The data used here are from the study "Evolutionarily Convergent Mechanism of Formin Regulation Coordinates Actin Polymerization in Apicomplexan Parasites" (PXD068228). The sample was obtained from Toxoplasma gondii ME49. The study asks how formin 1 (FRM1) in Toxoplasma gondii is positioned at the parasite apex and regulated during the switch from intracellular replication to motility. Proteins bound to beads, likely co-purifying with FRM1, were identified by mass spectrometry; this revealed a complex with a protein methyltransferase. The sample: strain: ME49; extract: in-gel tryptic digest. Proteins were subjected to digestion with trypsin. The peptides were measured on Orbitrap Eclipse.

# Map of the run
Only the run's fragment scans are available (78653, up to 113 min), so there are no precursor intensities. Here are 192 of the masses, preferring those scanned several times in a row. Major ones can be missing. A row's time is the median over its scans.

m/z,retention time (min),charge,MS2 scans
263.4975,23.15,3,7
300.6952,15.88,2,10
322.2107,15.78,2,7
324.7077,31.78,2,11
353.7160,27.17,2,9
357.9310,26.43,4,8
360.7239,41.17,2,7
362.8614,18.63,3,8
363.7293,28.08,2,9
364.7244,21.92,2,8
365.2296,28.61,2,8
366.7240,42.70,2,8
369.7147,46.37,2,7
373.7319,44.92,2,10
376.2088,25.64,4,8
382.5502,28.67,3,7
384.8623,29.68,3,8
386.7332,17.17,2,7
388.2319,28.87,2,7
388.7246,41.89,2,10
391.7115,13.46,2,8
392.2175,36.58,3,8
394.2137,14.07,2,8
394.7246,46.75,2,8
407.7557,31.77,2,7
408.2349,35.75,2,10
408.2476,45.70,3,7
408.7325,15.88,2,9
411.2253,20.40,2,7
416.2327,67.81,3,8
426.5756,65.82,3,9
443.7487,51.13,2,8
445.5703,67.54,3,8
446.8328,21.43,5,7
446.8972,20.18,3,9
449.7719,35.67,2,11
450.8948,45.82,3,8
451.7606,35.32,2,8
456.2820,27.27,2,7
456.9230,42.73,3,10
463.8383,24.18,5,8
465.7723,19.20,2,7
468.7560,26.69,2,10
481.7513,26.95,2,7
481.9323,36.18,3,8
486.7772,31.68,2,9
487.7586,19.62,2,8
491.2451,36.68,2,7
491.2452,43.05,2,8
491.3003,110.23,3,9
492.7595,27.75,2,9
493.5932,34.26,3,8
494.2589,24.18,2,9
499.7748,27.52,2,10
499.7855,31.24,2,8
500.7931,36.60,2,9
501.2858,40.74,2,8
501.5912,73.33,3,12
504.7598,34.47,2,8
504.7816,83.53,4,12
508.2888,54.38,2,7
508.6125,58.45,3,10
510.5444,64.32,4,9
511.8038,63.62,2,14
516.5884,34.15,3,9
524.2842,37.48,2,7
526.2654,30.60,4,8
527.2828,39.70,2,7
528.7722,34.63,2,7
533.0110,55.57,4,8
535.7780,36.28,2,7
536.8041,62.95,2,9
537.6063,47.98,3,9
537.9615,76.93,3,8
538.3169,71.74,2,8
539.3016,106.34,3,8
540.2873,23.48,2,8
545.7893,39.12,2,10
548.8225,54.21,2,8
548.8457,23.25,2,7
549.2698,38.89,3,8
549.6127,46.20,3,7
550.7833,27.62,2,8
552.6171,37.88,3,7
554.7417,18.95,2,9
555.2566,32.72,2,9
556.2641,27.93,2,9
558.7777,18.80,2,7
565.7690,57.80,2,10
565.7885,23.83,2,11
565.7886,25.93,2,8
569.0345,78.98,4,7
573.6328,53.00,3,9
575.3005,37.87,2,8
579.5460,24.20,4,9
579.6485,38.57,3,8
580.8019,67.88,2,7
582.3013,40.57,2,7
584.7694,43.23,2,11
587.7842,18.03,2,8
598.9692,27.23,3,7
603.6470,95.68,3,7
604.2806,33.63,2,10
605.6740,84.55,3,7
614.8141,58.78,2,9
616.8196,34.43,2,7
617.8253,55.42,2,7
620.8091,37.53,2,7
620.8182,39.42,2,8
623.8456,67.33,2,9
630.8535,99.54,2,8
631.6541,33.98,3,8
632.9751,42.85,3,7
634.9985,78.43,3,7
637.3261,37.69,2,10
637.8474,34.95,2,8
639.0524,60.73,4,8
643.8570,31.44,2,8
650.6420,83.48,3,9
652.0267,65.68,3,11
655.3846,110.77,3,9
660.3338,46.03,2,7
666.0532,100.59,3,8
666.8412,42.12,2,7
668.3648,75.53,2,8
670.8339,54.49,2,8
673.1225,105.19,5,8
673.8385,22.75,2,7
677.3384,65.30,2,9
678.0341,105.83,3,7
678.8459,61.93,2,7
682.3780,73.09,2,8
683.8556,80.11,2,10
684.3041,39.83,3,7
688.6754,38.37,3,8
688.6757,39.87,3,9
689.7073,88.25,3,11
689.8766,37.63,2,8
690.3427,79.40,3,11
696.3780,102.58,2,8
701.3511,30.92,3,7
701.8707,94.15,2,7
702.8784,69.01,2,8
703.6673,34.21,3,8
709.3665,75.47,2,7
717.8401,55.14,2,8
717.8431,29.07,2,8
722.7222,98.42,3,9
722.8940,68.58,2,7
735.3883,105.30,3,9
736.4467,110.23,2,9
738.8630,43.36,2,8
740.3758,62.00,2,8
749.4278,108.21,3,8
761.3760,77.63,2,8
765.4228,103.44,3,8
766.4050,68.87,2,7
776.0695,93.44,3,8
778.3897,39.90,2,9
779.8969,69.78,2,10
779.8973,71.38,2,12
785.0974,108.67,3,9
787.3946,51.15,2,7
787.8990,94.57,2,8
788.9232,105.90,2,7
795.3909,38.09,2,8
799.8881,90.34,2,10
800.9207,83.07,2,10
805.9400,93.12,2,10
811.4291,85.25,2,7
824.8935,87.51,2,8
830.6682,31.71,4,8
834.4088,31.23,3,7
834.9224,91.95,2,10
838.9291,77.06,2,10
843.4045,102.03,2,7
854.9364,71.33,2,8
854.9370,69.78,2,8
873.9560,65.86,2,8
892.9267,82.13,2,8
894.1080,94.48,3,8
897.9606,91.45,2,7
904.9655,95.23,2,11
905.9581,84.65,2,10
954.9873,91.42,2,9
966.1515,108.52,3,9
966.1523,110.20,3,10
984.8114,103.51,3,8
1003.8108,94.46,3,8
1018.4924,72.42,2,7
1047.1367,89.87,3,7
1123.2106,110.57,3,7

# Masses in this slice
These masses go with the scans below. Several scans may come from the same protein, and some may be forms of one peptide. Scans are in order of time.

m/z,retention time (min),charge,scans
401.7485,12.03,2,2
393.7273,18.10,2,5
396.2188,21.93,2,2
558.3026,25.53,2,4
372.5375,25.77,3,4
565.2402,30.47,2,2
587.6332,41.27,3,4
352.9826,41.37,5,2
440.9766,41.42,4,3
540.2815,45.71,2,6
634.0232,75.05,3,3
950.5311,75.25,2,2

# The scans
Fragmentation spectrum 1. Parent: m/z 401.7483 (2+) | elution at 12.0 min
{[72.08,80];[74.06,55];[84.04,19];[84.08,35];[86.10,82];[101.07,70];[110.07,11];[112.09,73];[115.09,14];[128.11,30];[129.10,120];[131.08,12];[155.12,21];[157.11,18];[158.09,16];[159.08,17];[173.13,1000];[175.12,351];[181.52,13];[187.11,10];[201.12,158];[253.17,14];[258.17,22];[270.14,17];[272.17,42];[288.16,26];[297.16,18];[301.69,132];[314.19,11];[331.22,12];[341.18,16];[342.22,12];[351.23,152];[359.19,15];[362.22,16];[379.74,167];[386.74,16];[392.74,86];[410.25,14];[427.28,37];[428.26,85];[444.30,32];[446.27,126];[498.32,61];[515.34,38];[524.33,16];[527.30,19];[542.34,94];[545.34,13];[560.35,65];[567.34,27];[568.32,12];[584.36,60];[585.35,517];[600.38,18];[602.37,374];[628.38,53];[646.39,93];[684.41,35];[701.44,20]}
Sequence: TVSAIRR (99%)
Source protein: Nuclear factor NF4 (TGME49_205580, A0A125YNJ5)
Peak assignments:
173.13  a(2)
585.35  y(5)-NH3
602.37  y(5)
175.12  y(1)
201.12  b(2)
351.23  y(6)++
301.69  y(5)++
392.74  parent-H2O++
428.26  int. SAIR
86.10  immonium L/I
72.08  immonium V
112.09  immonium R-NH3
498.32  y(4)-NH3
584.36  y(5)-H2O
74.06  a(1)
628.38  b(6)
515.34  y(4)
427.28  y(3)-NH3
684.41  y(6)-NH3
444.30  y(3)
288.16  b(3)
258.17  y(4)++
701.44  y(6)
600.38  a(6)
157.11  y(1)-H2O
159.08  int. SA
270.14  b(3)-H2O
158.09  y(1)-NH3
341.18  b(4)-H2O
359.19  b(4)
131.08  int. SA-CO
342.22  y(6)-H2O++
331.22  y(2)
314.19  y(2)-NH3
187.11  int. VS

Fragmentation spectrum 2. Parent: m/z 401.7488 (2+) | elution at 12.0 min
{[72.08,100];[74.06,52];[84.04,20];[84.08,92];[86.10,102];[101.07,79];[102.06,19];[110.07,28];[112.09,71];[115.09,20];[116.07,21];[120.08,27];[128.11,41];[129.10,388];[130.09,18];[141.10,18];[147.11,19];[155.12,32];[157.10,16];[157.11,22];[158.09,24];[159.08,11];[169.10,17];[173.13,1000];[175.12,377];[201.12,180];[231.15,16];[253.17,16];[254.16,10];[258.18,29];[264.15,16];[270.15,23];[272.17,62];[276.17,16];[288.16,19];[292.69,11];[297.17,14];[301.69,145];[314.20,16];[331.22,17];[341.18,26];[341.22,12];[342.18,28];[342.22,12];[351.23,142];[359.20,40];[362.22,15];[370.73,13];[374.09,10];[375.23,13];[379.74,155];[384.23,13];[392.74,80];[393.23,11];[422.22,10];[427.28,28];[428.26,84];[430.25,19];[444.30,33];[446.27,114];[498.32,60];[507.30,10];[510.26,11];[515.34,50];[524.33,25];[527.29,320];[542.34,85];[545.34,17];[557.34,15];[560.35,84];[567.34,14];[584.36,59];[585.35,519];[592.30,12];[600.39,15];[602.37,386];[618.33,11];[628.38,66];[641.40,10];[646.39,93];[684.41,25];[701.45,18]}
The same precursor as scan 1 and at about the same time. The peaks in common include that scan's y(2), y(3), y(4), y(4)++, y(5), y(5)++, y(6) and y(6)++.
Sequence: TVSAIRR (99%)
Source protein: Nuclear factor NF4 (TGME49_205580, A0A125YNJ5)
Peak assignments:
173.13  a(2)
585.35  y(5)-NH3
602.37  y(5)
175.12  y(1)
201.12  b(2)
301.69  y(5)++
351.23  y(6)++
86.10  immonium L/I
72.08  immonium V
428.26  int. SAIR
392.74  parent-H2O++
112.09  immonium R-NH3
628.38  b(6)
498.32  y(4)-NH3
584.36  y(5)-H2O
74.06  a(1)
515.34  y(4)
444.30  y(3)
258.18  y(4)++
427.28  y(3)-NH3
341.18  b(4)-H2O
684.41  y(6)-NH3
158.09  y(1)-NH3
270.15  b(3)-H2O
157.11  y(1)-H2O
288.16  b(3)
701.45  y(6)
331.22  y(2)
314.20  y(2)-NH3
600.39  a(6)
342.22  y(6)-H2O++
393.23  parent-NH3++
159.08  int. SA
292.69  y(5)-H2O++

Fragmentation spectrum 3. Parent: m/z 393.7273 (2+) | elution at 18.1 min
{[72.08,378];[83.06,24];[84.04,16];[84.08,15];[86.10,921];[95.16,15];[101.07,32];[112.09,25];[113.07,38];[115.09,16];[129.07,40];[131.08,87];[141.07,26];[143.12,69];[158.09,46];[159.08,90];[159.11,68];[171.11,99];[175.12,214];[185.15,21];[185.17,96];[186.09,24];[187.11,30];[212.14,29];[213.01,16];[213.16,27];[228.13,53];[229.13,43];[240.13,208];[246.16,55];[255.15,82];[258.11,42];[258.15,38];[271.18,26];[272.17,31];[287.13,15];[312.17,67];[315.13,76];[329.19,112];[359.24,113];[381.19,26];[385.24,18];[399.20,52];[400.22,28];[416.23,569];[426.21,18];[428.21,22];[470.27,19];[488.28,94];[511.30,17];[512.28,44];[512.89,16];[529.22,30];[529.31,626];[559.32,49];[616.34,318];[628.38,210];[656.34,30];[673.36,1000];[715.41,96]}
Sequence: ASVLSGPR (99%)
Source protein: Nuclear factor NF4 (TGME49_205580, A0A125YNJ5)
Peak assignments:
86.10  immonium L/I
529.31  y(5)
416.23  y(4)
72.08  immonium V
175.12  y(1)
628.38  y(6)
240.13  b(3)-H2O
329.19  y(3)
715.41  y(7)
185.17  int. VL-CO
159.08  b(2)
131.08  a(2)
255.15  y(2)-NH3
159.11  int. SV-CO
312.17  y(3)-NH3
399.20  y(4)-NH3
158.09  y(1)-NH3
512.28  y(5)-NH3
258.15  b(3)
272.17  y(2)
187.11  int. SV
213.16  int. VL
141.07  b(2)-H2O
112.09  immonium R-NH3
511.30  y(5)-H2O

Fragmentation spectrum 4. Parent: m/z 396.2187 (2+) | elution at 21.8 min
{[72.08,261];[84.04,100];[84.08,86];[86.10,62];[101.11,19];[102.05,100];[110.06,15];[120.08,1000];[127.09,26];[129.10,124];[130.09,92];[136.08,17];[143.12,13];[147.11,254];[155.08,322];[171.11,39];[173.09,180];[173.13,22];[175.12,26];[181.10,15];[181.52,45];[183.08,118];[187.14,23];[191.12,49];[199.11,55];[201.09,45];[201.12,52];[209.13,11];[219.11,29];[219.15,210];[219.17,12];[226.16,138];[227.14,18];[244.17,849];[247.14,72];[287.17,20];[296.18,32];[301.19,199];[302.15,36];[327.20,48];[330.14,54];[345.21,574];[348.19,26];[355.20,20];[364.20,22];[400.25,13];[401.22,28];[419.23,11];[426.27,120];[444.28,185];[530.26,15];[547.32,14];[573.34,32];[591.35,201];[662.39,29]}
Sequence: EAFVTPK (99%)
Source protein: Nuclear factor NF4 (TGME49_205580, A0A125YNJ5)
Peak assignments:
120.08  immonium F
244.17  y(2)
345.21  y(3)
72.08  immonium V
147.11  y(1)
219.15  int. FV-CO
591.35  y(5)
444.28  y(4)
173.09  a(2)
226.16  y(2)-H2O
129.10  y(1)-H2O
426.27  y(4)-H2O
183.08  b(2)-H2O
102.05  a(1)
84.04  immonium E-H2O
130.09  y(1)-NH3
84.08  immonium K-NH3
247.14  int. FV
199.11  int. TP
330.14  b(3)-H2O
201.12  int. VT
191.12  int. AF-CO
327.20  y(3)-H2O
201.09  b(2)
171.11  int. TP-CO
573.34  y(5)-H2O
296.18  y(5)++
662.39  y(6)
219.11  int. AF
348.19  int. FVT
173.13  int. VT-CO
287.17  y(5)-H2O++
101.11  immonium K
227.14  y(2)-NH3
181.10  int. TP-H2O
530.26  b(5)-H2O
419.23  int. AFVT

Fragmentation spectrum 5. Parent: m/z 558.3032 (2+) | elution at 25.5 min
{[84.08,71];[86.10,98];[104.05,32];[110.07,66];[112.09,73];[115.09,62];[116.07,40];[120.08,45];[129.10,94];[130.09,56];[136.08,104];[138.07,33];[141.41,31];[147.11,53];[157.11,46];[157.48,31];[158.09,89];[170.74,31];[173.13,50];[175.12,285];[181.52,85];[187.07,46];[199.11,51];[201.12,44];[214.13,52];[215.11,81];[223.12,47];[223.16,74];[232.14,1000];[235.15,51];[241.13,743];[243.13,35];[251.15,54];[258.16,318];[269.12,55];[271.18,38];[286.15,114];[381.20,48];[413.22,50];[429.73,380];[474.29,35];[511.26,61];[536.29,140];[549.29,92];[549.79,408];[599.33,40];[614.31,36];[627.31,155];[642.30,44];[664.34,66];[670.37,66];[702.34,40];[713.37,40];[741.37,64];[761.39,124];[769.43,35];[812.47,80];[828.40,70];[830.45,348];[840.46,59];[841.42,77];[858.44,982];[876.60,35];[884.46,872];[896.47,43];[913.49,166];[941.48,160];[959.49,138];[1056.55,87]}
Sequence: TRPPFAVDGR (99%)
Source protein: Nuclear factor NF4 (TGME49_205580, A0A125YNJ5)
Peak assignments:
232.14  y(2)
858.44  y(8)
884.46  b(8)
241.13  b(2)-NH3
549.79  parent-NH3++
429.73  y(8)++
258.16  b(2)
175.12  y(1)
913.49  a(9)
941.48  b(9)
627.31  int. PPFAVD
761.39  y(7)
549.29  parent-H2O++
158.09  y(1)-NH3
215.11  y(2)-NH3
841.42  y(8)-NH3
112.09  immonium R-NH3
664.34  y(6)
670.37  b(6)
214.13  y(2)-H2O
413.22  int. PPFA
381.20  y(7)++
157.11  y(1)-H2O
120.08  immonium F
599.33  b(5)
769.43  b(7)
Further peaks fit a co-eluting peptide: REPQMVSLR/2 at m/z 558.30, with b(2) 286.15, b(4) 511.26, b(5) 642.30, b(6) 741.37, b(7) 828.40, y(7) 830.45

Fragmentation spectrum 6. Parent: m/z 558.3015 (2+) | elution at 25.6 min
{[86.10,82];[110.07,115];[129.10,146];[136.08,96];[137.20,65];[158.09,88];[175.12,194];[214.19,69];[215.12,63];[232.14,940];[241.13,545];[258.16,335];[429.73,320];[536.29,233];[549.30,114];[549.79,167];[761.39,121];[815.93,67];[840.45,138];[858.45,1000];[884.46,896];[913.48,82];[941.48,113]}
Same precursor as scan 5 and at about the same time. The peaks in common include that scan's b(2), b(8), b(9), y(1), y(2), y(7), y(8) and y(8)++.
Sequence: TRPPFAVDGR (90%)
Source protein: Nuclear factor NF4 (TGME49_205580, A0A125YNJ5)
Peak assignments:
858.45  y(8)
232.14  y(2)
884.46  b(8)
241.13  b(2)-NH3
258.16  b(2)
429.73  y(8)++
175.12  y(1)
549.79  parent-NH3++
761.39  y(7)
549.30  parent-H2O++
941.48  b(9)
158.09  y(1)-NH3

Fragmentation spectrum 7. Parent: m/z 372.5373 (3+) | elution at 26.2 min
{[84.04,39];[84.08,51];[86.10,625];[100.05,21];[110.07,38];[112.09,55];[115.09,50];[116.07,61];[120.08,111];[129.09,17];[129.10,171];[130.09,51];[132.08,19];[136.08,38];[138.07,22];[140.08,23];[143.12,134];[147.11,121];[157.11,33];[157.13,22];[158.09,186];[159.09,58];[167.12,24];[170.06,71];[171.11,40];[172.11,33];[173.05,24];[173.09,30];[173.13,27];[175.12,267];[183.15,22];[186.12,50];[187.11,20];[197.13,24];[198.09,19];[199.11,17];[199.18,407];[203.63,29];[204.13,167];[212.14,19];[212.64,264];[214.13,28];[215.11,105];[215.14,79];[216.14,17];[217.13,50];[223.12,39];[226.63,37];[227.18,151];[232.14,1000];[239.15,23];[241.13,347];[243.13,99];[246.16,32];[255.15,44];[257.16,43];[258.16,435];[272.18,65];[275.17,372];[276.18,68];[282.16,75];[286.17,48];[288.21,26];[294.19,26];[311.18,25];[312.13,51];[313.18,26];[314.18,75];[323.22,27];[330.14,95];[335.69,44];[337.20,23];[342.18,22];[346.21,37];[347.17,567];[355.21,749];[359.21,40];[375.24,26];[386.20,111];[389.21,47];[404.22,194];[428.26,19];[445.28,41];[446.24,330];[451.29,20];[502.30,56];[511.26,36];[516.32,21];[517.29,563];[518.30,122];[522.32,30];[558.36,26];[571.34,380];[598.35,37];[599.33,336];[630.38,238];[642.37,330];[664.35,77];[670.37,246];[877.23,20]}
Same neutral mass as scan 6, at another charge. Recurring here: scan 6's b(2), y(1) and y(2).
Sequence: TRPPFAVDGR (99%)
Source protein: Nuclear factor NF4 (TGME49_205580, A0A125YNJ5)
Peak assignments:
232.14  y(2)
355.21  b(3)
347.17  y(3)
258.16  b(2)
571.34  a(5)
241.13  b(2)-NH3
599.33  b(5)
642.37  a(6)
446.24  y(4)
175.12  y(1)
670.37  b(6)
158.09  y(1)-NH3
143.12  int. AV-CO
120.08  immonium F
215.11  y(2)-NH3
330.14  y(3)-NH3
664.35  y(6)
112.09  immonium R-NH3
335.69  b(6)++
171.11  int. AV
226.63  b(4)++
157.11  y(1)-H2O
214.13  y(2)-H2O
173.05  int. DG
337.20  b(3)-H2O
342.18  int. PPF

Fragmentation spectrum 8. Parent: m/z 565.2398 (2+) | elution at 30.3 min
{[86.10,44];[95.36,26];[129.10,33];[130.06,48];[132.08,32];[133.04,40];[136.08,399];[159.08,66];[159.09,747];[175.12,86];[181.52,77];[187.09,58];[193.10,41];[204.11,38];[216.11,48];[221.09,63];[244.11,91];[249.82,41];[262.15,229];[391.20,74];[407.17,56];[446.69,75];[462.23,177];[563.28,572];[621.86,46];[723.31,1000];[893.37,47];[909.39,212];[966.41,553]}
Sequence: YGWC(cam)TAESR (99%)
Source protein: Nuclear factor NF4 (TGME49_205580, A0A125YNJ5)
Peak assignments:
723.31  y(6)
159.09  immonium W
563.28  y(5)
966.41  y(8)
136.08  immonium Y
262.15  y(2)
909.39  y(7)
462.23  y(4)
244.11  int. GW
175.12  y(1)
446.69  y(7)-NH3++
391.20  y(3)
221.09  b(2)
407.17  b(3)
216.11  int. GW-CO
193.10  a(2)
133.04  immonium C(cam)

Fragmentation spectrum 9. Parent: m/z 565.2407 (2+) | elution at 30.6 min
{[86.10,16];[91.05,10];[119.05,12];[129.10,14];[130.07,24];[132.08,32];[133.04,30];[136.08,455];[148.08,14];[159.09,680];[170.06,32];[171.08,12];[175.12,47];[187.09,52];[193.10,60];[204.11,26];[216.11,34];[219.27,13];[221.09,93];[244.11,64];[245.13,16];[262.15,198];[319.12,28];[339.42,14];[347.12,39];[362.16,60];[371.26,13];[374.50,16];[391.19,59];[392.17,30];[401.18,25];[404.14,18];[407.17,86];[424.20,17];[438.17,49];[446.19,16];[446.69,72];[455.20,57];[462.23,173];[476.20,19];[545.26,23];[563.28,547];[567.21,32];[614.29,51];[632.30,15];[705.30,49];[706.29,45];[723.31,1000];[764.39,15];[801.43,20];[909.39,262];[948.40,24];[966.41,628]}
The same precursor as scan 8 and at about the same time. Shared peaks include that scan's y(1), y(2), y(3), y(4), y(5), y(6), y(7) and y(8).
Sequence: YGWC(cam)TAESR (99%)
Source protein: Nuclear factor NF4 (TGME49_205580, A0A125YNJ5)
Peak assignments:
723.31  y(6)
159.09  immonium W
966.41  y(8)
563.28  y(5)
136.08  immonium Y
909.39  y(7)
262.15  y(2)
462.23  y(4)
221.09  b(2)
407.17  b(3)
446.69  y(7)-NH3++
244.11  int. GW
362.16  y(6)++
193.10  a(2)
391.19  y(3)
455.20  y(7)++
705.30  y(6)-H2O
175.12  y(1)
706.29  y(6)-NH3
347.12  int. WC(cam)
216.11  int. GW-CO
567.21  b(4)
133.04  immonium C(cam)
319.12  int. WC(cam)-CO
948.40  y(8)-H2O
545.26  y(5)-H2O
404.14  int. GWC(cam)
446.19  y(7)-H2O++
245.13  y(2)-NH3

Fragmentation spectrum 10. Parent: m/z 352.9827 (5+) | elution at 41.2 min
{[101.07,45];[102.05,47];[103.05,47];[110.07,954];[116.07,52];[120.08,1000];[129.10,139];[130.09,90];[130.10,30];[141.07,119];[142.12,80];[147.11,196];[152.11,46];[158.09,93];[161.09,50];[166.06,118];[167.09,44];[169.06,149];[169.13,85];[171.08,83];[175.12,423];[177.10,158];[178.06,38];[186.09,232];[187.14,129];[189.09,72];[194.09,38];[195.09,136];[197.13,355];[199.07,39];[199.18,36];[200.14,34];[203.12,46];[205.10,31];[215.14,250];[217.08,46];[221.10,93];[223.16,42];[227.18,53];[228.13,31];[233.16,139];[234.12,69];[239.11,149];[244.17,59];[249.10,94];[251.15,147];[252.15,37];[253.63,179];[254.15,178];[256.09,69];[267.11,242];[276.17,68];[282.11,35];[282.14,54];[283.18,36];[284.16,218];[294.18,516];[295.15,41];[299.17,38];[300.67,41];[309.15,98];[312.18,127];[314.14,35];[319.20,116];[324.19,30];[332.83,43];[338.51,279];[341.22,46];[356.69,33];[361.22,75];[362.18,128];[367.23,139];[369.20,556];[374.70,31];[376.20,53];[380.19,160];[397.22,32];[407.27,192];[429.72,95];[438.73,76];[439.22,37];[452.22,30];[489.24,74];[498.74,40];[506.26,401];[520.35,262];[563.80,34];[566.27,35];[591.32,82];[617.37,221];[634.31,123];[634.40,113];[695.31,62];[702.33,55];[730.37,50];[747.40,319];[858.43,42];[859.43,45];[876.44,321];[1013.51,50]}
Sequence: LTSEGFIHELQHGHR (99%)
Source protein: Nuclear factor NF4 (TGME49_205580, A0A125YNJ5)
Peak assignments:
120.08  immonium F
110.07  immonium H
369.20  y(3)
175.12  y(1)
506.26  y(4)
197.13  b(2)-H2O
876.44  y(7)
747.40  y(6)
338.51  y(8)+++
215.14  b(2)
267.11  int. HE
284.16  b(3)-H2O
253.63  y(4)++
380.19  int. IHE
177.10  int. GF-CO
239.11  int. HE-CO
251.15  int. IH
195.09  int. HG
187.14  a(2)
362.18  int. IHE-H2O
312.18  y(2)
634.31  y(5)
309.15  y(5)-NH3++
429.72  y(7)-H2O++
249.10  int. HE-H2O
158.09  y(1)-NH3
171.08  int. TS-H2O
438.73  y(7)++
489.24  y(4)-NH3
189.09  int. TS
376.20  y(9)+++
1013.51  y(8)
161.09  int. TS-CO
102.05  immonium E
217.08  int. SE
101.07  immonium Q
859.43  y(7)-H2O isotope
167.09  int. HG-CO
858.43  y(7)-H2O
223.16  int. IH-CO
295.15  y(2)-NH3
498.74  b(9)-H2O++
199.07  int. SE-H2O
563.80  y(9)++
205.10  int. GF

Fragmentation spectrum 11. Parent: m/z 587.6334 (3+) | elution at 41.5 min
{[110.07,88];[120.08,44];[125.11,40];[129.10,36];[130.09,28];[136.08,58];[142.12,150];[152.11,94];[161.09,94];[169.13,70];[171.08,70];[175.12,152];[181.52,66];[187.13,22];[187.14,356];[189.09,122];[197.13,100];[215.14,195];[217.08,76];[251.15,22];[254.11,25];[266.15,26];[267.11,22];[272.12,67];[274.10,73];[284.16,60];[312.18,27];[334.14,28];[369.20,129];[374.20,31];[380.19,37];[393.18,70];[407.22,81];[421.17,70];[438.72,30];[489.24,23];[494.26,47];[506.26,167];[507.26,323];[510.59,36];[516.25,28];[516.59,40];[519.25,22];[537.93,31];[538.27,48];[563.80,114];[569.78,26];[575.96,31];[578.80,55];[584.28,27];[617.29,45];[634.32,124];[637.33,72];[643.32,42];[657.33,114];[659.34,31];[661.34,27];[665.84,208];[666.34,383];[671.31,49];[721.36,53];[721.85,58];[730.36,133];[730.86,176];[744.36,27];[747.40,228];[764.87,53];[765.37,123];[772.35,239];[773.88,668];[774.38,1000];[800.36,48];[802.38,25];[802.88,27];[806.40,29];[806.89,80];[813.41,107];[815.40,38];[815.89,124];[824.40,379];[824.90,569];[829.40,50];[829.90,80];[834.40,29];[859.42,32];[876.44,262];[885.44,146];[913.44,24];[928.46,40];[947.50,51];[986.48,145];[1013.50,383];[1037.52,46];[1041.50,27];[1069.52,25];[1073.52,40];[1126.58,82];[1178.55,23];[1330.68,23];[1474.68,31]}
Same neutral mass as scan 10, in a different charge state and at about the same time. The peaks in common include that scan's y(3), y(4), y(5), y(6), y(7), y(7)++, y(8) and y(9)++.
Sequence: LTSEGFIHELQHGHR (99%)
Source protein: Nuclear factor NF4 (TGME49_205580, A0A125YNJ5)
Peak assignments:
774.38  y(13)++ isotope
773.88  y(13)++
824.90  y(14)++ isotope
1013.50  y(8)
824.40  y(14)++
187.14  a(2)
507.26  y(8)++
876.44  y(7)
747.40  y(6)
665.84  y(11)++
215.14  b(2)
730.86  y(12)++ isotope
506.26  y(4)
175.12  y(1)
885.44  b(8)
730.36  y(12)++
369.20  y(3)
634.32  y(5)
815.89  y(14)-NH3++
765.37  y(13)-NH3++
189.09  int. TS
657.33  y(11)-NH3++
563.80  y(9)++
197.13  b(2)-H2O
161.09  int. TS-CO
110.07  immonium H
1126.58  y(9)
217.08  int. SE
274.10  int. SEG
637.33  y(10)++
171.08  int. TS-H2O
421.17  int. SEGF
284.16  b(3)-H2O
721.85  y(12)-NH3++
764.87  y(13)-H2O++
721.36  y(12)-H2O++
617.29  b(6)-H2O
120.08  immonium F
516.59  y(13)+++ isotope
815.40  y(14)-H2O++
380.19  int. IHE
859.42  y(7)-NH3
374.20  y(6)++
438.72  y(7)++
334.14  int. EGF
516.25  y(13)+++
312.18  y(2)
1330.68  y(11)
267.11  int. HE
251.15  int. IH

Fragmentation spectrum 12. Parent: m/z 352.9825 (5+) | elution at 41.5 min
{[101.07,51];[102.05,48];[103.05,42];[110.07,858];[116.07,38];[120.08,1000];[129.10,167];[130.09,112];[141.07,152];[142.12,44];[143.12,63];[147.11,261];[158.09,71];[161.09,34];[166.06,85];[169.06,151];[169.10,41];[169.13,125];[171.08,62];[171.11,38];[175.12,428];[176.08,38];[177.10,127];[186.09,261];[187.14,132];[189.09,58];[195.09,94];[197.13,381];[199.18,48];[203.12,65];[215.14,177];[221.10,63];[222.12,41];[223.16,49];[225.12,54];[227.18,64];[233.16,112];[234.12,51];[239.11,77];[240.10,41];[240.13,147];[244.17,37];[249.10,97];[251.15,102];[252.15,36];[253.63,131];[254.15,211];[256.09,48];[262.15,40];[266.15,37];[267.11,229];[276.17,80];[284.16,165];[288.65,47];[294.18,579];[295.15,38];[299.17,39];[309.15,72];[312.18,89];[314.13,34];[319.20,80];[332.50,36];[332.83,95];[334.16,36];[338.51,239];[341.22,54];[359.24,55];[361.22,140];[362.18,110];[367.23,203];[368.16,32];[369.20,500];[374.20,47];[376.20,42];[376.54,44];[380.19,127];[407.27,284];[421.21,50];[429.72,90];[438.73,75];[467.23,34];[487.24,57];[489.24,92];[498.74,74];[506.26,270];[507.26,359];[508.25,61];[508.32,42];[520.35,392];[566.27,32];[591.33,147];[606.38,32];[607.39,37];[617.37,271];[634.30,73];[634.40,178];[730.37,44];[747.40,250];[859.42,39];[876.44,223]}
The same precursor as scan 10 and at about the same time. The peaks in common include scan 10's y(3), y(4), y(4)++, y(6), y(7), y(7)++, y(8)+++ and y(9)+++.
Sequence: LTSEGFIHELQHGHR (99%)
Source protein: Nuclear factor NF4 (TGME49_205580, A0A125YNJ5)
Peak assignments:
120.08  immonium F
110.07  immonium H
369.20  y(3)
175.12  y(1)
197.13  b(2)-H2O
507.26  y(8)++
506.26  y(4)
747.40  y(6)
338.51  y(8)+++
267.11  int. HE
876.44  y(7)
215.14  b(2)
284.16  b(3)-H2O
187.14  a(2)
253.63  y(4)++
380.19  int. IHE
362.18  int. IHE-H2O
251.15  int. IH
249.10  int. HE-H2O
195.09  int. HG
489.24  y(4)-NH3
429.72  y(7)-H2O++
312.18  y(2)
239.11  int. HE-CO
438.73  y(7)++
498.74  b(9)-H2O++
309.15  y(5)-NH3++
158.09  y(1)-NH3
171.08  int. TS-H2O
189.09  int. TS
487.24  y(12)+++
101.07  immonium Q
223.16  int. IH-CO
102.05  immonium E
374.20  y(6)++
730.37  y(12)++
376.54  y(9)+++ isotope
376.20  y(9)+++
859.42  y(7)-NH3
295.15  y(2)-NH3
161.09  int. TS-CO

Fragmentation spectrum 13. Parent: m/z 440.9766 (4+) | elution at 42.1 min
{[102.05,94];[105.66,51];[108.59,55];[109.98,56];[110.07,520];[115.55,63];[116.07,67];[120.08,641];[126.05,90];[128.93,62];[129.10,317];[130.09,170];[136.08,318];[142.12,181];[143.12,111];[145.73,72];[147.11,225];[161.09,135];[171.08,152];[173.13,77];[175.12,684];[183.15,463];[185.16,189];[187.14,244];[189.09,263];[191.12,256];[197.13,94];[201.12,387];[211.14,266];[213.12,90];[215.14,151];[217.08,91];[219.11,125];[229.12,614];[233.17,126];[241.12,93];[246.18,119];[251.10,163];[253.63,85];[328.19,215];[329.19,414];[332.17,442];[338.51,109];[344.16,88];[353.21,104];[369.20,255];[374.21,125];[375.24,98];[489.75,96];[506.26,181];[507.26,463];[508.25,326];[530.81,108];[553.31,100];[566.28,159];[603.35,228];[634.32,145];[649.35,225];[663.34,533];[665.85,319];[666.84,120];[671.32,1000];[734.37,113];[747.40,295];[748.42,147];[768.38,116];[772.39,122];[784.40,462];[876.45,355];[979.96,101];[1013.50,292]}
Same neutral mass as scan 10, in a different charge state. Shared peaks include scan 10's y(3), y(4), y(4)++, y(5), y(6), y(7), y(8) and y(8)+++.
Sequence: LTSEGFIHELQHGHR (99%)
Source protein: Nuclear factor NF4 (TGME49_205580, A0A125YNJ5)
Peak assignments:
175.12  y(1)
120.08  immonium F
110.07  immonium H
507.26  y(8)++
876.45  y(7)
508.25  int. HELQ
665.85  y(11)++
747.40  y(6)
1013.50  y(8)
369.20  y(3)
187.14  a(2)
506.26  y(4)
215.14  b(2)
634.32  y(5)
374.21  y(6)++
338.51  y(8)+++
197.13  b(2)-H2O
102.05  immonium E
253.63  y(4)++

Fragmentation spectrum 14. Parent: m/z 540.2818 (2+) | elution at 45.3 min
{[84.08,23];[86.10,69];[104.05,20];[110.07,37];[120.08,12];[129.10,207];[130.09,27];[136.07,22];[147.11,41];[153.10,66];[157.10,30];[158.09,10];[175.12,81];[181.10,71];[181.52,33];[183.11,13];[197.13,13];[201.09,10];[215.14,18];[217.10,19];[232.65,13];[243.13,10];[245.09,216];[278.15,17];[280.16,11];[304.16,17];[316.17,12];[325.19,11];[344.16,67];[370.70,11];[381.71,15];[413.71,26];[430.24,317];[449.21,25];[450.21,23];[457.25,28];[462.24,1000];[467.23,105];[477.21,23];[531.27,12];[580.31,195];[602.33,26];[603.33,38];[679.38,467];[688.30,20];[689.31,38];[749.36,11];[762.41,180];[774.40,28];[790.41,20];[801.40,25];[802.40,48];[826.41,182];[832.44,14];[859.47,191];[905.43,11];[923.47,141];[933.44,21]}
Sequence: GVPM(ox)VIYER (99%)
Source protein: Nuclear factor NF4 (TGME49_205580, A0A125YNJ5)
Peak assignments:
462.24  y(7)++
679.38  y(5)
430.24  y(7)-CH4SO++
245.09  int. PM(ox)
129.10  a(2)
580.31  y(4)
859.47  y(7)-CH4SO
826.41  y(6)
762.41  y(6)-CH4SO
923.47  y(7)
467.23  y(3)
175.12  y(1)
86.10  immonium L/I
344.16  int. VPM(ox)
157.10  b(2)
457.25  int. PM(ox)VI
413.71  y(6)++
449.21  y(3)-H2O
136.07  immonium Y
104.05  immonium M
217.10  int. PM(ox)-CO
304.16  y(2)
381.71  y(6)-CH4SO++
197.13  int. VP
158.09  y(1)-NH3

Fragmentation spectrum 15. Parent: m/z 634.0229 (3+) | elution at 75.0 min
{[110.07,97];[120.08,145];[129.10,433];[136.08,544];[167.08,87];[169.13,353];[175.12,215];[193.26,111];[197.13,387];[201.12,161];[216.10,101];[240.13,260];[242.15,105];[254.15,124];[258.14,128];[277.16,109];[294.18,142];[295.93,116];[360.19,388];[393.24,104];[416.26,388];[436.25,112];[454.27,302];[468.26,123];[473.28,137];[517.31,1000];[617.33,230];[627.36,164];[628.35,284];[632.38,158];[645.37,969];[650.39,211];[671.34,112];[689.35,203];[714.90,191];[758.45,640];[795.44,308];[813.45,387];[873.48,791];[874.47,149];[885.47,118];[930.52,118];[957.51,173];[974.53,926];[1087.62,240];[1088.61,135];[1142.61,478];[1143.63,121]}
Sequence: EKPVPVYLTDLQTGAIR (99%)
Source protein: Nuclear factor NF4 (TGME49_205580, A0A125YNJ5)
Peak assignments:
517.31  y(5)
645.37  y(6)
974.53  y(9)
873.48  y(8)
758.45  y(7)
136.08  immonium Y
1142.61  b(10)
360.19  int. PVY
416.26  y(4)
813.45  b(7)
197.13  int. PV
169.13  int. PV-CO
795.44  b(7)-H2O
454.27  b(4)
628.35  b(11)++
240.13  b(2)-H2O
1087.62  y(10)
617.33  y(11)-NH3++
175.12  y(1)
650.39  b(6)
689.35  int. PVYLTD
714.90  y(13)-H2O++
957.51  y(9)-NH3
627.36  y(6)-H2O
632.38  b(6)-H2O
294.18  int. PVP
473.28  int. PVYL
258.14  b(2)
436.25  b(4)-H2O
277.16  int. YL
242.15  int. LQ

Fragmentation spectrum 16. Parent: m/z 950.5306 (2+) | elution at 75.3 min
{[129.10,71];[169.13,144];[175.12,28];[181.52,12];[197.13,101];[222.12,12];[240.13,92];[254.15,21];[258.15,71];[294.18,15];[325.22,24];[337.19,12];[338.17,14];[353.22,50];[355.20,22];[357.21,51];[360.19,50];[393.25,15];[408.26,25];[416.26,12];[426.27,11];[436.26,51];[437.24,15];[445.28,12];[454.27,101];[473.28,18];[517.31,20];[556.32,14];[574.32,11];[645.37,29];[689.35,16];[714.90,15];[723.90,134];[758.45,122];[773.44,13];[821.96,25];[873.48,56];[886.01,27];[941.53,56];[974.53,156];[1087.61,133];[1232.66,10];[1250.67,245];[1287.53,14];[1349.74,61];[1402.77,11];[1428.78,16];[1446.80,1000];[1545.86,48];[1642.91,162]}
Same neutral mass as scan 15, in a different charge state and at about the same time. The peaks in common include scan 15's y(1), y(4), y(5), y(6), y(7), y(8), y(9) and y(10).
Sequence: EKPVPVYLTDLQTGAIR (99%)
Source protein: Nuclear factor NF4 (TGME49_205580, A0A125YNJ5)
Peak assignments:
1446.80  y(13)
1250.67  y(11)
1642.91  y(15)
974.53  y(9)
169.13  int. PV-CO
723.90  y(13)++
1087.61  y(10)
758.45  y(7)
197.13  int. PV
454.27  b(4)
240.13  b(2)-H2O
258.15  b(2)
1349.74  y(12)
941.53  parent-H2O++
873.48  y(8)
436.26  b(4)-H2O
360.19  int. PVY
1545.86  y(14)
645.37  y(6)
175.12  y(1)
886.01  y(16)++
821.96  y(15)++
325.22  int. KPV
355.20  b(3)
517.31  y(5)
473.28  int. PVYL
1428.78  y(13)-H2O
689.35  int. PVYLTD
714.90  y(13)-H2O++
294.18  int. PVP
393.25  int. PVPV
437.24  y(8)++
556.32  int. PVPVY
338.17  b(3)-NH3
773.44  y(14)++
337.19  b(3)-H2O
416.26  y(4)
574.32  int. PVYLT
426.27  a(4)
1232.66  y(11)-H2O

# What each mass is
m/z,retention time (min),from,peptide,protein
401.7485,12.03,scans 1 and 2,TVSAIRR,Nuclear factor NF4 (A0A125YNJ5)
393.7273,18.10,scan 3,ASVLSGPR,Nuclear factor NF4 (A0A125YNJ5)
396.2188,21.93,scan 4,EAFVTPK,Nuclear factor NF4 (A0A125YNJ5)
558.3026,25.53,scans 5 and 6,TRPPFAVDGR,Nuclear factor NF4 (A0A125YNJ5)
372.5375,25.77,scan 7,TRPPFAVDGR,Nuclear factor NF4 (A0A125YNJ5)
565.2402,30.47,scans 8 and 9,YGWC(cam)TAESR,Nuclear factor NF4 (A0A125YNJ5)
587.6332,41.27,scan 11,LTSEGFIHELQHGHR,Nuclear factor NF4 (A0A125YNJ5)
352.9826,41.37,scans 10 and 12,LTSEGFIHELQHGHR,Nuclear factor NF4 (A0A125YNJ5)
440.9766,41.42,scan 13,LTSEGFIHELQHGHR,Nuclear factor NF4 (A0A125YNJ5)
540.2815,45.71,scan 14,GVPM(ox)VIYER,Nuclear factor NF4 (A0A125YNJ5)
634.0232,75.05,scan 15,EKPVPVYLTDLQTGAIR,Nuclear factor NF4 (A0A125YNJ5)
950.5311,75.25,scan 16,EKPVPVYLTDLQTGAIR,Nuclear factor NF4 (A0A125YNJ5)

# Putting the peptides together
- Scans 1, 2, 3, 4, 5, 6, 7, 8, 9, 10, 11, 12, 13, 14, 15 and 16: 8 peptides of Nuclear factor NF4 (TGME49_205580, A0A125YNJ5). These scans cover residues 196-244, 252-258, 261-279 and 331-337 of its 497 residues.